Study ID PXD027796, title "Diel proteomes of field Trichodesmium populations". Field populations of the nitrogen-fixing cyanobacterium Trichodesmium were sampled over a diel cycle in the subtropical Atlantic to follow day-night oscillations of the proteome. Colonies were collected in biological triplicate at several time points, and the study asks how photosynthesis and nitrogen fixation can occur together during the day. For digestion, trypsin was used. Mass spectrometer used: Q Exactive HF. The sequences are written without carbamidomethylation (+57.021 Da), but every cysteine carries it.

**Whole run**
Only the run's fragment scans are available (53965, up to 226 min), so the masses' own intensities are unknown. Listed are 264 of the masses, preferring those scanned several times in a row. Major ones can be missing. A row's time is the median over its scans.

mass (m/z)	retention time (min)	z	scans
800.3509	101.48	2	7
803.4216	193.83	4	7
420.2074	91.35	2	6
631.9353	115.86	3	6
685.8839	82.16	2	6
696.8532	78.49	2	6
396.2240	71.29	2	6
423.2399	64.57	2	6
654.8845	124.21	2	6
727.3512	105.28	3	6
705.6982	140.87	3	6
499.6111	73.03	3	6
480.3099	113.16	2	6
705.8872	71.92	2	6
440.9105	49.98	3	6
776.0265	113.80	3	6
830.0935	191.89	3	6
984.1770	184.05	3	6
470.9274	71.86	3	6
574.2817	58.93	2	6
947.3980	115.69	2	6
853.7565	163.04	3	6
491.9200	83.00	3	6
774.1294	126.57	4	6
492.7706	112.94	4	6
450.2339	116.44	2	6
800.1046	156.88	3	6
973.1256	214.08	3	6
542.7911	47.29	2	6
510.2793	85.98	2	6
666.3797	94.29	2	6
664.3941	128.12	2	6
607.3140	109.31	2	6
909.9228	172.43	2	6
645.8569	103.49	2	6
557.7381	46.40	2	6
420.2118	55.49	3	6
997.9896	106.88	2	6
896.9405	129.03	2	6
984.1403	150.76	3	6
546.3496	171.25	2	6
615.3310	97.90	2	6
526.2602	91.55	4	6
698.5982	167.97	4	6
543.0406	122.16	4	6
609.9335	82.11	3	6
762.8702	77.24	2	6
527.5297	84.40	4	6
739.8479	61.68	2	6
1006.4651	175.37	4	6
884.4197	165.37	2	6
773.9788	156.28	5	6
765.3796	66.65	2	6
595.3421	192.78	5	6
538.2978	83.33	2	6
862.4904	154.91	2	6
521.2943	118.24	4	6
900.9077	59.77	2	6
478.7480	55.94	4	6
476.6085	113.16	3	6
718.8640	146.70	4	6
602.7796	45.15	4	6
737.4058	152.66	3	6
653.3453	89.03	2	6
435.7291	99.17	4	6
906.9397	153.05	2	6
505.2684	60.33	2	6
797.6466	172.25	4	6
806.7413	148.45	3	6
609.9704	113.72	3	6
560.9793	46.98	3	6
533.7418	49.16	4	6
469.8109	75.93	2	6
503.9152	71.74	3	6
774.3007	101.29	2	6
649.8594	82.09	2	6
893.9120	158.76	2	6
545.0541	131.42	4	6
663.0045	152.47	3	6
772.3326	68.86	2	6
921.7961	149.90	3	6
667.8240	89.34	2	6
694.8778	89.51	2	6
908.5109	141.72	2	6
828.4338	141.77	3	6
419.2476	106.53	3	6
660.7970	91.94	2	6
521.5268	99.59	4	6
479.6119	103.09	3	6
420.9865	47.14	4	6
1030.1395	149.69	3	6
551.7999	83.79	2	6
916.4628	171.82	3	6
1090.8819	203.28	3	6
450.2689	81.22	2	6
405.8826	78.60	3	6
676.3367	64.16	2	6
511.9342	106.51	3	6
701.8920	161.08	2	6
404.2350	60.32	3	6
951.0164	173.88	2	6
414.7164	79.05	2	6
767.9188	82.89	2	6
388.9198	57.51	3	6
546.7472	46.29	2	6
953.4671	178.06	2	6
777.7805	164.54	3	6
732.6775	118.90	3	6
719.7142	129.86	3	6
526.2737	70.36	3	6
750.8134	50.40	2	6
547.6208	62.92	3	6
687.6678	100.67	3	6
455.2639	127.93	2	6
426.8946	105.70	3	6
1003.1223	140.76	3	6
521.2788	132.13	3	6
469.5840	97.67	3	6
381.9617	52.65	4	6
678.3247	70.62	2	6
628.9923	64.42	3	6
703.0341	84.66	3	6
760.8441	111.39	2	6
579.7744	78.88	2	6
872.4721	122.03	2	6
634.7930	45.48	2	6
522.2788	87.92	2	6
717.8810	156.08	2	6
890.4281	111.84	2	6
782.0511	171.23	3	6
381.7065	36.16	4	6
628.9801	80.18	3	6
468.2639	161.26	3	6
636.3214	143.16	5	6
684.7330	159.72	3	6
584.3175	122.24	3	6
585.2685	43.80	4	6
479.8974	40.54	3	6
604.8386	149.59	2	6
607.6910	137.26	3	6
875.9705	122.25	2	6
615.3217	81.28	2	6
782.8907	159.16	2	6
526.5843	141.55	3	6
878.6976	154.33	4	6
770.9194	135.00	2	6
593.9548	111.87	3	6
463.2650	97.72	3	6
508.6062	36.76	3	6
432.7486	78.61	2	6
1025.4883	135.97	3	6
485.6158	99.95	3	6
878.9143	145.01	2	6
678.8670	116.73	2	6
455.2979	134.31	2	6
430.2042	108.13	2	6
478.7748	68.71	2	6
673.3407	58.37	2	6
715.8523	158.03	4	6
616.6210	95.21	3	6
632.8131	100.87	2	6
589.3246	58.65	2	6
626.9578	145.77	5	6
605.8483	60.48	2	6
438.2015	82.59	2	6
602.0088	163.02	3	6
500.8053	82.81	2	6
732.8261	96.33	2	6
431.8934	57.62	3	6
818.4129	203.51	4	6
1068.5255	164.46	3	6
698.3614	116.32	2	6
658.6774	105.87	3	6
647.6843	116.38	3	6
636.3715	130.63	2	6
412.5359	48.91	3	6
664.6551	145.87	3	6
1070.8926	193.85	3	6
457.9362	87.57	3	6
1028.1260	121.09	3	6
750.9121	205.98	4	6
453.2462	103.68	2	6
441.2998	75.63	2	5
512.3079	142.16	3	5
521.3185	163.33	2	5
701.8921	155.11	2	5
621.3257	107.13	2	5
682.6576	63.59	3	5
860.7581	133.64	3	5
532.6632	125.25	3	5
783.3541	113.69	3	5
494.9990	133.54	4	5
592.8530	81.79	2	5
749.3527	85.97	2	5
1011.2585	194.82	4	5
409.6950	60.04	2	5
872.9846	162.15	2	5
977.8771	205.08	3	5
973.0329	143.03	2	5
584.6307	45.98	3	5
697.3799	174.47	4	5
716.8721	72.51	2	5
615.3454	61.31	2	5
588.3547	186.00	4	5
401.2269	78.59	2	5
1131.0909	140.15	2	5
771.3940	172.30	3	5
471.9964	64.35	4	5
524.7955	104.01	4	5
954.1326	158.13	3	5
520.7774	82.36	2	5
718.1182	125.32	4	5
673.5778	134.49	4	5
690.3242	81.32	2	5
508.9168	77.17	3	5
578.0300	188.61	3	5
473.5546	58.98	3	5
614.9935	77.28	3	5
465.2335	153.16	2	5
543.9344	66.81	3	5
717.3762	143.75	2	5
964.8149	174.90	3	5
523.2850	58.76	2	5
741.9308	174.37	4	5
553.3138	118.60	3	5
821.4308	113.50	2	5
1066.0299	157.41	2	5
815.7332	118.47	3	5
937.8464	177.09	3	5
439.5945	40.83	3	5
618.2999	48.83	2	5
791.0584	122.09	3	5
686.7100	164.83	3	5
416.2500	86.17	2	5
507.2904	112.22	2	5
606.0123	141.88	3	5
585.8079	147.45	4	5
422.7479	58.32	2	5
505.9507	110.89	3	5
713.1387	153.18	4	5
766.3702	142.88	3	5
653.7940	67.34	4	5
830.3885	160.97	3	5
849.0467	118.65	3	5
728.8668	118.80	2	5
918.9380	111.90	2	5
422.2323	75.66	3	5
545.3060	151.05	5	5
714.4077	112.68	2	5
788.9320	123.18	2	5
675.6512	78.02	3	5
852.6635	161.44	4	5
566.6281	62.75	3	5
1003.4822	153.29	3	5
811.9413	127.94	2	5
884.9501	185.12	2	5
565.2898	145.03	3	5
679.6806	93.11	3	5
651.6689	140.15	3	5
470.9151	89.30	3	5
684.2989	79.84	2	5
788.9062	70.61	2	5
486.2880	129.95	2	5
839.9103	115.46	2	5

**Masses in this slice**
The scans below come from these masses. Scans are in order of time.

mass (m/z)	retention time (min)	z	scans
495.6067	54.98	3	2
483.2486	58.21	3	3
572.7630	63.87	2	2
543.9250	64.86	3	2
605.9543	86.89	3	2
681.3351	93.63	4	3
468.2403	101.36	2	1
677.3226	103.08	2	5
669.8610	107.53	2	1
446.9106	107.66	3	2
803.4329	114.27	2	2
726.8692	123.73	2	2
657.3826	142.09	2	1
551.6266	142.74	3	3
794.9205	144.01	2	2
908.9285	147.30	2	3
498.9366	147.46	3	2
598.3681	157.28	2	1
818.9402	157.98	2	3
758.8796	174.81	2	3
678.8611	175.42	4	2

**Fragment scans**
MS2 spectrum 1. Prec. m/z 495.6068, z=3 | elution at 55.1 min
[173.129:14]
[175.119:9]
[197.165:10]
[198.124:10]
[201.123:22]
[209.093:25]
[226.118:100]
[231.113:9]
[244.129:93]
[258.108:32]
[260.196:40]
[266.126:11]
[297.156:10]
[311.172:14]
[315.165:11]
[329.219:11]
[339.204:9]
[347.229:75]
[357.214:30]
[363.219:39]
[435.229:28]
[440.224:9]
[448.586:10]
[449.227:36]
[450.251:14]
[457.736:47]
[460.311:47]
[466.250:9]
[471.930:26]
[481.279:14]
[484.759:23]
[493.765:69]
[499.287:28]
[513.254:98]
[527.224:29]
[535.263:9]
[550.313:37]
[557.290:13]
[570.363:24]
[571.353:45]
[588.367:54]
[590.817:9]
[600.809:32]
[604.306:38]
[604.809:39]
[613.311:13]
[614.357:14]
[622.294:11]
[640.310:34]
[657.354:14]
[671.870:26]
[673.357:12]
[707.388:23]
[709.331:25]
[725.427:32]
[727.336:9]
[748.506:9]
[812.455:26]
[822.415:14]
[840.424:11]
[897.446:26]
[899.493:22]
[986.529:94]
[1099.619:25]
Sequences that fit: {"AADKISSSHQISLK": 0.99}
Peak identities: 173.129 int. IS-CO | 201.123 int. IS | 244.129 int. DK | 258.108 b3 | 260.196 y2 | 266.126 int. HQ | 315.165 int. ADK | 329.219 y3-H2O | 347.229 y3 | 357.214 int. DKI | 363.219 y6^2+ | 440.224 b9-H2O^2+ | 449.227 b9^2+ | 450.251 y8^2+ | 460.311 y4 | 471.930 y13^3+ | 481.279 b5-H2O | 484.759 y9-H2O^2+ | 493.765 y9^2+ | 499.287 b5 | 513.254 b10^2+ | 550.313 y10^2+ | 570.363 y5-H2O | 571.353 y5-NH3 | 588.367 y5 | 604.306 b12-H2O^2+ | 604.809 b12-H2O^2+ isotope | 613.311 b12^2+ | 614.357 y11^2+ | 671.870 y12^2+ | 673.357 b7 | 707.388 y13^2+ | 725.427 y6 | 812.455 y7 | 897.446 b9 | 899.493 y8 | 986.529 y9 | 1099.619 y10

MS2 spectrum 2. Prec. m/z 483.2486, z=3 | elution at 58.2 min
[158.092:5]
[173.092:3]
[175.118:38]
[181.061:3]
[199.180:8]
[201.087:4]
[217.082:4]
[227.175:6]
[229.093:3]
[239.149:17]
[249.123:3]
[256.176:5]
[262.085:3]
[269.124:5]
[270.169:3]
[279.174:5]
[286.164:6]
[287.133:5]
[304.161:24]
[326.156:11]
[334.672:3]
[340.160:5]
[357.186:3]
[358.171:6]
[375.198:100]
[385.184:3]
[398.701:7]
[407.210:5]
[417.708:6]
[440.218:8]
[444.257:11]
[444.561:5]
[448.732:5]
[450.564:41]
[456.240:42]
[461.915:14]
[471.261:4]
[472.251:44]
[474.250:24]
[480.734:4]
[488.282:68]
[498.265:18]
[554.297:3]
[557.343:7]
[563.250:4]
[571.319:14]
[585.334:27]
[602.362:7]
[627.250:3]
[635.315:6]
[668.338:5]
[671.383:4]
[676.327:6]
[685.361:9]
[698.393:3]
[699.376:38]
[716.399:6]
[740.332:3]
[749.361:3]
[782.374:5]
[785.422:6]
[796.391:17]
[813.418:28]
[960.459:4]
Sequences that fit: {"VRSELNNM(+15.99)LAER": 0.99}
Peak identities: 158.092 y1-NH3 | 173.092 int. AE-CO | 175.118 y1 | 201.087 int. AE | 217.082 int. SE | 229.093 int. NN | 239.149 b2-NH3 | 256.176 b2 | 262.085 int. NM(+15.99) | 287.133 y2-NH3 | 304.161 y2 | 357.186 y3-H2O | 358.171 y3-NH3 | 375.198 y3 | 398.701 b7-NH3^2+ | 407.210 b7^2+ | 444.257 a4 | 461.915 precursor-CH4SO^3+ | 472.251 b4 | 480.734 b8^2+ | 488.282 y4 | 557.343 a5 | 571.319 y5-CH4SO | 585.334 b5 | 635.315 y5 | 671.383 a6 | 685.361 y6-CH4SO | 699.376 b6 | 749.361 y6 | 785.422 a7 | 796.391 b7-NH3 | 813.418 b7 | 960.459 b8

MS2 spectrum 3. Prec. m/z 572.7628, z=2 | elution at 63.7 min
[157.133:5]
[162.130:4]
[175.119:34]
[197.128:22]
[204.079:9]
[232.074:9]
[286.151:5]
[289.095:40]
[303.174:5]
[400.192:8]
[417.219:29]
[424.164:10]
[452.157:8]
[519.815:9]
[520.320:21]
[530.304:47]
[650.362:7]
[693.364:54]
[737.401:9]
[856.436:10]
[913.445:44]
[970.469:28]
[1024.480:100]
Sequences that fit: {"CGAYYINQR": 0.90, "CAGYYINQR": 0.10}
These differ by one swap of neighbours.
Peak identities, assuming the first: 175.119 y1 | 286.151 y2-NH3 | 289.095 b3 | 303.174 y2 | 400.192 y3-NH3 | 417.219 y3 | 424.164 a4 | 452.157 b4 | 530.304 y4 | 693.364 y5 | 856.436 y6

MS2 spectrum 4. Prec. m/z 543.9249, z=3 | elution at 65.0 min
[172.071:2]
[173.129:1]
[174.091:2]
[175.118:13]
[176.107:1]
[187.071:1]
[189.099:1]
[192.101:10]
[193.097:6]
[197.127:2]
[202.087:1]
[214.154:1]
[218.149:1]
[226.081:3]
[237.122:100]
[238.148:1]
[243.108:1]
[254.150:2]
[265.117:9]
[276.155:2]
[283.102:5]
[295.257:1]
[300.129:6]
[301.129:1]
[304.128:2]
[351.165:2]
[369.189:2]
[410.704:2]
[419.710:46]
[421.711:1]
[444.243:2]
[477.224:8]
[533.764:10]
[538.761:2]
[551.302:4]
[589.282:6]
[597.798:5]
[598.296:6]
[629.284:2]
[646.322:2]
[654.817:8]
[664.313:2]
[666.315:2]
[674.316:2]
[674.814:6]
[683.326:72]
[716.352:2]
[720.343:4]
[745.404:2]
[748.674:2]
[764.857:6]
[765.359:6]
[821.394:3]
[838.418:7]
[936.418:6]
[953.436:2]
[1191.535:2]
Sequences that fit: {"TYGNQLDTGEGYRR": 0.99}
Peak identities: 172.071 int. GN | 175.118 y1 | 187.071 int. GE | 237.122 a2 | 243.108 int. NQ | 265.117 b2 | 276.155 y4^2+ | 300.129 int. GNQ | 304.128 b3-H2O | 369.189 y6^2+ | 410.704 y7-H2O^2+ | 419.710 y7^2+ | 477.224 y8^2+ | 533.764 y9^2+ | 551.302 y4 | 589.282 y10-NH3^2+ | 597.798 y10^2+ | 598.296 y10^2+ isotope | 654.817 y11^2+ | 674.316 y12-H2O^2+ | 674.814 y12-NH3^2+ | 683.326 y12^2+ | 720.343 y6-NH3 | 764.857 y13^2+ | 765.359 y13^2+ isotope | 821.394 y7-NH3 | 838.418 y7 | 936.418 y8-NH3 | 953.436 y8

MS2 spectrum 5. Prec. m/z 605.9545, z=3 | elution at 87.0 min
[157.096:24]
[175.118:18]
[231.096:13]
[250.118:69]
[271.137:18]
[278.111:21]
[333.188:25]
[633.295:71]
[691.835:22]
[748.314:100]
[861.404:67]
Sequences that fit: {"GVNYTEYKIDGNESAR": 0.99}
Peak identities: 157.096 b2 | 175.118 y1 | 231.096 int. TE | 250.118 int. NY-CO | 271.137 b3 | 278.111 int. NY | 333.188 y3 | 633.295 y6 | 691.835 y12^2+ | 748.314 y7 | 861.404 y8

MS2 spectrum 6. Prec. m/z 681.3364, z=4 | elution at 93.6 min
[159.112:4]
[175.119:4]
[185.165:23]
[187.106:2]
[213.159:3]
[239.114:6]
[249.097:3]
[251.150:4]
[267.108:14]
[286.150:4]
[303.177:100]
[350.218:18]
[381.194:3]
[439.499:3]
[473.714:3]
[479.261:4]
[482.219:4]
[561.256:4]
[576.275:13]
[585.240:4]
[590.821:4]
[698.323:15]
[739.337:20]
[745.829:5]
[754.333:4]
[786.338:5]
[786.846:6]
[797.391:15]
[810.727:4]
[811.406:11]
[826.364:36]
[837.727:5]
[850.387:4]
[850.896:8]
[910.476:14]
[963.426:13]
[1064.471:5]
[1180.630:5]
Sequences that fit: no reliable match

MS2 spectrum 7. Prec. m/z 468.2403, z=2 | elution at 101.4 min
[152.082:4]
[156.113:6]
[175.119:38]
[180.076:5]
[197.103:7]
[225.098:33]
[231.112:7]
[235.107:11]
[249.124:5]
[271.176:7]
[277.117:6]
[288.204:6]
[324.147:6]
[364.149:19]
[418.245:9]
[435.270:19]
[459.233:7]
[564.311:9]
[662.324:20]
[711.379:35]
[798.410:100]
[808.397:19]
Sequences that fit: {"HSFEFLR": 0.99}
Peak identities: 175.119 y1 | 197.103 a2 | 225.098 b2 | 235.107 int. SF | 249.124 int. FE-CO | 271.176 y2-NH3 | 277.117 int. FE | 288.204 y2 | 364.149 int. SFE | 418.245 y3-NH3 | 435.270 y3 | 459.233 precursor-H2O^2+ | 564.311 y4 | 711.379 y5 | 798.410 y6

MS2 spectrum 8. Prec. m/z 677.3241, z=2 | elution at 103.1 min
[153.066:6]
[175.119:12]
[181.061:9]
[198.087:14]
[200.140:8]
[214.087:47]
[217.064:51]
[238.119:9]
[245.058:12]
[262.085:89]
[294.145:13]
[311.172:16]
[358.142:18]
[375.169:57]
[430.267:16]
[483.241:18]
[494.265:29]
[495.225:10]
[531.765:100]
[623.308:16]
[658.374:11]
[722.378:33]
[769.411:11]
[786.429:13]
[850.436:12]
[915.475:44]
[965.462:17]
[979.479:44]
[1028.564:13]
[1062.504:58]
Sequences that fit: {"M(+15.99)NLEQVESM(+15.99)IK": 0.99}
Peak identities: 198.087 b2-CH4SO | 245.058 b2-NH3 | 262.085 b2 | 311.172 b3-CH4SO | 358.142 b3-NH3 | 375.169 b3 | 430.267 y4-CH4SO | 494.265 y4 | 623.308 y5 | 658.374 y6-CH4SO | 722.378 y6 | 850.436 y7 | 915.475 y8-CH4SO | 979.479 y8 | 1028.564 y9-CH4SO

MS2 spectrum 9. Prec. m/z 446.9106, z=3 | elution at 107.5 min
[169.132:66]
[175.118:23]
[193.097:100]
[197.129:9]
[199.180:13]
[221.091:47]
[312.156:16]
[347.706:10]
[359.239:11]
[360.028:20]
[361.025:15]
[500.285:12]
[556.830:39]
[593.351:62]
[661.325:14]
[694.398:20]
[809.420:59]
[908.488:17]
Sequences that fit: {"GYLPVDTPHIAR": 0.99}
Peak identities: 169.132 int. PV-CO | 175.118 y1 | 193.097 a2 | 197.129 int. PV | 221.091 b2 | 312.156 int. PVD | 347.706 y6^2+ | 359.239 y3 | 593.351 y5 | 694.398 y6 | 809.420 y7 | 908.488 y8

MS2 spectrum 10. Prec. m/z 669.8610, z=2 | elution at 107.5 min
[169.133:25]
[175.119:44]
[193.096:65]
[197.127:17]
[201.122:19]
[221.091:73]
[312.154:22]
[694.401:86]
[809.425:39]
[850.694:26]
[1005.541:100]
Same neutral mass as scan 9, in a different charge state and at about the same time. The peaks in common include that scan's b2, y1, y6 and y7.
Sequences that fit: {"GYLPVDTPHIAR": 0.90}
Peak identities: 169.133 int. PV-CO | 175.119 y1 | 193.096 a2 | 197.127 int. PV | 221.091 b2 | 312.154 int. PVD | 694.401 y6 | 809.425 y7 | 1005.541 y9

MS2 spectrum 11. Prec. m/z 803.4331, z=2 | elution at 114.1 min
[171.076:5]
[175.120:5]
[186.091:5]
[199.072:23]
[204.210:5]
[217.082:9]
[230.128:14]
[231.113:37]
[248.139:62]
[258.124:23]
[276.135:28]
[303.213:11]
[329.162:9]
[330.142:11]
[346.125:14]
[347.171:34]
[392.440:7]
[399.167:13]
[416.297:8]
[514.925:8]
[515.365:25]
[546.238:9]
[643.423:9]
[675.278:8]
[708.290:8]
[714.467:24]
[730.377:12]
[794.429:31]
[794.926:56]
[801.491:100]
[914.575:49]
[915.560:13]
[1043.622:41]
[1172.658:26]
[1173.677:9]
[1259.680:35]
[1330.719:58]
Sequences that fit: {"QFASEEISAQVLRK": 0.99}
Peak identities: 199.072 int. SE-H2O | 217.082 int. SE | 248.139 a2 | 258.124 b2-H2O | 276.135 b2 | 303.213 y2 | 329.162 b3-H2O | 330.142 b3-NH3 | 346.125 int. SEE | 347.171 b3 | 416.297 y3 | 515.365 y4 | 643.423 y5 | 714.467 y6 | 730.377 b13^2+ | 794.429 precursor-H2O^2+ | 794.926 precursor-NH3^2+ | 801.491 y7 | 914.575 y8 | 1043.622 y9 | 1172.658 y10 | 1259.680 y11 | 1330.719 y12

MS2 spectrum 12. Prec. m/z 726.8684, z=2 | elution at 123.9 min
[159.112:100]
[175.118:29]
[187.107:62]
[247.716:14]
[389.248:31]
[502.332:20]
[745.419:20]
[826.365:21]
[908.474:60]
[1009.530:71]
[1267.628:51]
Sequences that fit: {"SVEQTYNELTLR": 0.99}
Peak identities: 159.112 a2 | 175.118 y1 | 187.107 b2 | 389.248 y3 | 502.332 y4 | 745.419 y6 | 908.474 y7 | 1009.530 y8

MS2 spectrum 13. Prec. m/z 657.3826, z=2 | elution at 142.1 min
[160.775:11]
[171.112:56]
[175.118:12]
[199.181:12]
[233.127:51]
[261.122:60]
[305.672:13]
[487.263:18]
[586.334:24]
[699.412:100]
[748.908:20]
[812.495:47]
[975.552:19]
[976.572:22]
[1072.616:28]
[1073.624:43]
Sequences that fit: {"GLAPYIIVSAGPR": 0.99}
Peak identities: 171.112 b2 | 175.118 y1 | 233.127 int. PY-CO | 261.122 int. PY | 487.263 y5 | 586.334 y6 | 699.412 y7 | 812.495 y8 | 975.552 y9 | 1072.616 y10

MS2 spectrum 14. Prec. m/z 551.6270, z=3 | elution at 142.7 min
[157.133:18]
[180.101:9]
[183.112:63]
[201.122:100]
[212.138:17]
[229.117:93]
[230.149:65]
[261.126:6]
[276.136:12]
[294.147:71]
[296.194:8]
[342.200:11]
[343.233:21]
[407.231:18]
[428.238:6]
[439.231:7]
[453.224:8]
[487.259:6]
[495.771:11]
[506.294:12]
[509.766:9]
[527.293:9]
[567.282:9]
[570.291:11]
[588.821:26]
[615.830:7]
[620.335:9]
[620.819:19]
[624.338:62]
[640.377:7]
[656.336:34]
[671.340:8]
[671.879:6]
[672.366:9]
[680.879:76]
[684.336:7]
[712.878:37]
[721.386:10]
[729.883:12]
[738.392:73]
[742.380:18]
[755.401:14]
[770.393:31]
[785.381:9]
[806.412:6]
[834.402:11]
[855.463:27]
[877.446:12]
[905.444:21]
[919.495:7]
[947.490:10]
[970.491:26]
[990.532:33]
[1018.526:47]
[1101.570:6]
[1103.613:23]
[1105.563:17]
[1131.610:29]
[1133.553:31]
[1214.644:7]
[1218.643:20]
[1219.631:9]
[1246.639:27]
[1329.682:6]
Sequences that fit: {"LDLAGRELTNYLM(+15.99)K": 0.99}
Peak identities: 201.122 a2 | 229.117 b2 | 230.149 y2-CH4SO | 276.136 y2-H2O | 294.147 y2 | 342.200 b3 | 343.233 y3-CH4SO | 407.231 y3 | 506.294 y4-CH4SO | 570.291 y4 | 588.821 y10-CH4SO^2+ | 620.335 y5-CH4SO | 620.819 y10^2+ | 624.338 y11-CH4SO^2+ | 656.336 y11^2+ | 680.879 y12-CH4SO^2+ | 684.336 y5 | 712.878 y12^2+ | 721.386 y6-CH4SO | 738.392 y13-CH4SO^2+ | 755.401 b7 | 770.393 y13^2+ | 785.381 y6 | 1218.643 a11 | 1246.639 b11

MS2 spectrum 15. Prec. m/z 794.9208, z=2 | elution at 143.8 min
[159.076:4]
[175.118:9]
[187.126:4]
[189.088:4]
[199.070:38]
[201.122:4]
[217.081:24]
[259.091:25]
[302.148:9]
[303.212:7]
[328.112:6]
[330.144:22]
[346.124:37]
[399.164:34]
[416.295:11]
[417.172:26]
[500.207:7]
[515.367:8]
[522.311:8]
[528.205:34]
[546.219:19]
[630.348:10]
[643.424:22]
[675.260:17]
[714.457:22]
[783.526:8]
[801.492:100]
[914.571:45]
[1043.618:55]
Against scan 11, the neutral mass is about 17.02 Da lighter. Recurring here: that scan's y2, y3, y4, y5, y6, y7, y8 and y9. Shifted by that mass: scan 11's b3 to 330.144.
Sequences that fit: {"(-17.03)-QFASEEISAQVLRK": 0.99}
Peak identities: 159.076 int. AS | 189.088 int. SE-CO | 199.070 int. SE-H2O | 201.122 int. IS | 217.081 int. SE | 259.091 int. EE | 302.148 a3 | 303.212 y2 | 328.112 int. SEE-H2O | 330.144 b3 | 346.124 int. SEE | 399.164 b4-H2O | 416.295 y3 | 417.172 b4 | 515.367 y4 | 522.311 y9^2+ | 528.205 b5-H2O | 546.219 b5 | 630.348 y11^2+ | 643.424 y5 | 675.260 b6 | 714.457 y6 | 801.492 y7 | 914.571 y8 | 1043.618 y9

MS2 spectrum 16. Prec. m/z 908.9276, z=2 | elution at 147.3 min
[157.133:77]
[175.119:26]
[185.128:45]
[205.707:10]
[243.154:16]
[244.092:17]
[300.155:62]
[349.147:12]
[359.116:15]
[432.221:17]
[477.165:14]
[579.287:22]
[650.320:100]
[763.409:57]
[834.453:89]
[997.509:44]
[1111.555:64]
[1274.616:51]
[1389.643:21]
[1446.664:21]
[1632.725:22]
Sequences that fit: {"AIDAGDYNYAIAFQER": 0.99}
Peak identities: 157.133 a2 | 175.119 y1 | 185.128 b2 | 244.092 int. DAG | 300.155 b3 | 359.116 int. DAGD | 432.221 y3 | 579.287 y4 | 650.320 y5 | 763.409 y6 | 834.453 y7 | 997.509 y8 | 1111.555 y9 | 1274.616 y10 | 1389.643 y11 | 1446.664 y12 | 1632.725 y14

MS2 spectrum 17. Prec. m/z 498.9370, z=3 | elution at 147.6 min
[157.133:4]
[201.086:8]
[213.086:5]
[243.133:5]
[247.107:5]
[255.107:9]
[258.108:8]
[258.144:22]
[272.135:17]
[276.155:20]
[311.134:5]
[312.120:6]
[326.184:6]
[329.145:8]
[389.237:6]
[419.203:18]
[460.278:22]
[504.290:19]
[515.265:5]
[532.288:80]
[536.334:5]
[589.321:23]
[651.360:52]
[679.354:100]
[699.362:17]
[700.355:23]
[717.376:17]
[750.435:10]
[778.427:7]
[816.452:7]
Sequences that fit: {"DRFLFVQEAIEK": 0.99}
Peak identities: 201.086 int. EA | 243.133 int. IE | 255.107 b2-NH3 | 258.108 int. QE | 258.144 y2-H2O | 272.135 b2 | 276.155 y2 | 311.134 int. QEA-H2O | 329.145 int. QEA | 389.237 y3 | 419.203 b3 | 460.278 y4 | 504.290 a4 | 515.265 b4-NH3 | 532.288 b4 | 589.321 y5 | 651.360 a5 | 679.354 b5 | 699.362 y6-H2O | 700.355 y6-NH3 | 717.376 y6 | 778.427 b6 | 816.452 y7

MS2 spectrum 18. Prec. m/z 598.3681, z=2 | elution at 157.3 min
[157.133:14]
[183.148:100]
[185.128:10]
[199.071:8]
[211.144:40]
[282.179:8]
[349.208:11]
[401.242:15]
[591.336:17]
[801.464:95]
Sequences that fit: {"AIPIPILETTK": 0.99}
Peak identities: 157.133 a2 | 183.148 int. IP-CO | 185.128 b2 | 211.144 int. IP | 282.179 b3 | 349.208 y3 | 401.242 y7^2+ | 591.336 y5 | 801.464 y7

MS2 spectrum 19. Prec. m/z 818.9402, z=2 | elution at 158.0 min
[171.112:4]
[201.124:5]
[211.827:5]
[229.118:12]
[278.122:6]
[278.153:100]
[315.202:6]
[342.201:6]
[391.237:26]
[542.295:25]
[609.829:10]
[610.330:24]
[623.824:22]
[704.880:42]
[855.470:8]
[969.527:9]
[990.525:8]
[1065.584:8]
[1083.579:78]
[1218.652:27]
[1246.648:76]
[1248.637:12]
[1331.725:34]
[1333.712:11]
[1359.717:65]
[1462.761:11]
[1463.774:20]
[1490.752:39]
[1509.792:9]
Compared with scan 14, this peptide measures about 15.99 Da lighter. Recurring here: scan 14's b2, b3 and b11. Moved by the same mass, divided by the ion's charge: scan 14's y2 to 278.153, y3 to 391.237, y12^2+ to 704.880.
Sequences that fit: {"LDLAGRELTNYLMK": 0.99}
Peak identities: 201.124 a2 | 229.118 b2 | 278.153 y2 | 342.201 b3 | 391.237 y3 | 542.295 b10^2+ | 623.824 b11^2+ | 704.880 y12^2+ | 969.527 b9 | 1065.584 b10-H2O | 1083.579 b10 | 1218.652 a11 | 1246.648 b11 | 1331.725 a12 | 1359.717 b12 | 1462.761 a13 | 1490.752 b13

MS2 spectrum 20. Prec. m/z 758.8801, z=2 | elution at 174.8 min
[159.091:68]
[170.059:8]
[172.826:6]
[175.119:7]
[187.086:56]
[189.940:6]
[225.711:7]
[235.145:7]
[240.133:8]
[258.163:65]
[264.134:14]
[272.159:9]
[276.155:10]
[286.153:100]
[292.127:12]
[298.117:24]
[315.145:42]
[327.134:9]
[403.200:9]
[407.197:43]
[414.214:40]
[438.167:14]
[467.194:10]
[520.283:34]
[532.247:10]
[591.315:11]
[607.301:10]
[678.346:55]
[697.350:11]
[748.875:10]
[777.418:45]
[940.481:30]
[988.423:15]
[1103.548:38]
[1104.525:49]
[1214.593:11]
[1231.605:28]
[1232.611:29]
Sequences that fit: {"VWQYYVSAIMEK": 0.99}
Peak identities: 159.091 immonium W | 258.163 a2 | 264.134 int. QY-CO | 272.159 int. SAI | 276.155 y2 | 286.153 b2 | 292.127 int. QY | 315.145 int. WQ | 327.134 int. YY | 403.200 int. SAIM | 407.197 y3 | 414.214 b3 | 520.283 y4 | 591.315 y5 | 607.301 y10-H2O^2+ | 678.346 y6 | 777.418 y7 | 940.481 y8 | 1103.548 y9 | 1214.593 y10-NH3 | 1231.605 y10 | 1232.611 y10 isotope

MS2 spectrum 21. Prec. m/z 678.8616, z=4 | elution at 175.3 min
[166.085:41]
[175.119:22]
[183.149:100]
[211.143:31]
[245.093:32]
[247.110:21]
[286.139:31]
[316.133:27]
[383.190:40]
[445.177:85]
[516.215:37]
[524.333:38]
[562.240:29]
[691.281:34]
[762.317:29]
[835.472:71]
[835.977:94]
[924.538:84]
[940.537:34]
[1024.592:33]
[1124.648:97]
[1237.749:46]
Sequences that fit: {"VM(+15.99)PM(+15.99)AEAAPLGDLFITVTGNKHVIR": 0.90}
Peak identities: 175.119 y1 | 183.149 int. PL-CO | 211.143 int. PL | 247.110 b2 | 286.139 int. LGD | 316.133 int. PM(+15.99)A | 383.190 int. PLGD | 445.177 int. PM(+15.99)AE | 516.215 int. PM(+15.99)AEA | 524.333 y4 | 562.240 b5 | 691.281 b6 | 762.317 b7 | 835.472 y15^2+ | 835.977 y15^2+ isotope | 924.538 y8 | 940.537 y17^2+ | 1124.648 y10 | 1237.749 y11

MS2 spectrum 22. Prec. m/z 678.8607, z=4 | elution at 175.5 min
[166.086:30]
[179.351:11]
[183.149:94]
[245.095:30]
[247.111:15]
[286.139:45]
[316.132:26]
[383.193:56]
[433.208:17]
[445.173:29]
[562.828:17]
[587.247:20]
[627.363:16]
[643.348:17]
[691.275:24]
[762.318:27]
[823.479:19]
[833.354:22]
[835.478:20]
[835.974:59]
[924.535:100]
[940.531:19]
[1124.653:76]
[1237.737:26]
Same precursor as scan 21 and at about the same time. The peaks in common include that scan's b2, b6, b7, y8, y10, y11, y15^2+ and y17^2+.
Sequences that fit: {"VM(+15.99)PM(+15.99)AEAAPLGDLFITVTGNKHVIR": 0.90}
Peak identities: 245.095 int. M(+15.99)P | 247.111 b2 | 286.139 int. LGD | 316.132 int. PM(+15.99)A | 383.193 int. PLGD | 433.208 int. GDLF | 445.173 int. PM(+15.99)AE | 562.828 y10^2+ | 587.247 int. PM(+15.99)AEAA | 627.363 y17^3+ | 643.348 int. PLGDLF | 691.275 b6 | 762.318 b7 | 823.479 y7 | 833.354 b8 | 835.478 y15^2+ | 924.535 y8 | 940.531 y17^2+ | 1124.653 y10 | 1237.737 y11

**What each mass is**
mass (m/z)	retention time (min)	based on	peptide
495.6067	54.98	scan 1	AADKISSSHQISLK
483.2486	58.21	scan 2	VRSELNNM(+15.99)LAER
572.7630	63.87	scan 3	CGAYYINQR
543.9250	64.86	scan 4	TYGNQLDTGEGYRR
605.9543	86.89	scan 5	GVNYTEYKIDGNESAR
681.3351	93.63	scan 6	no label
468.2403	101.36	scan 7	HSFEFLR
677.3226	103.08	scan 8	M(+15.99)NLEQVESM(+15.99)IK
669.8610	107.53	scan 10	GYLPVDTPHIAR
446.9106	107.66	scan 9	GYLPVDTPHIAR
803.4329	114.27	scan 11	QFASEEISAQVLRK
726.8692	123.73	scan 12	SVEQTYNELTLR
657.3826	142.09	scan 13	GLAPYIIVSAGPR
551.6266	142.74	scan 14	LDLAGRELTNYLM(+15.99)K
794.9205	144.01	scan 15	(-17.03)-QFASEEISAQVLRK
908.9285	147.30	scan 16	AIDAGDYNYAIAFQER
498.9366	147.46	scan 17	DRFLFVQEAIEK
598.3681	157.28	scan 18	AIPIPILETTK
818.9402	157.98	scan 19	LDLAGRELTNYLMK
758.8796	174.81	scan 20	VWQYYVSAIMEK
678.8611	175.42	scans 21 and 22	VM(+15.99)PM(+15.99)AEAAPLGDLFITVTGNKHVIR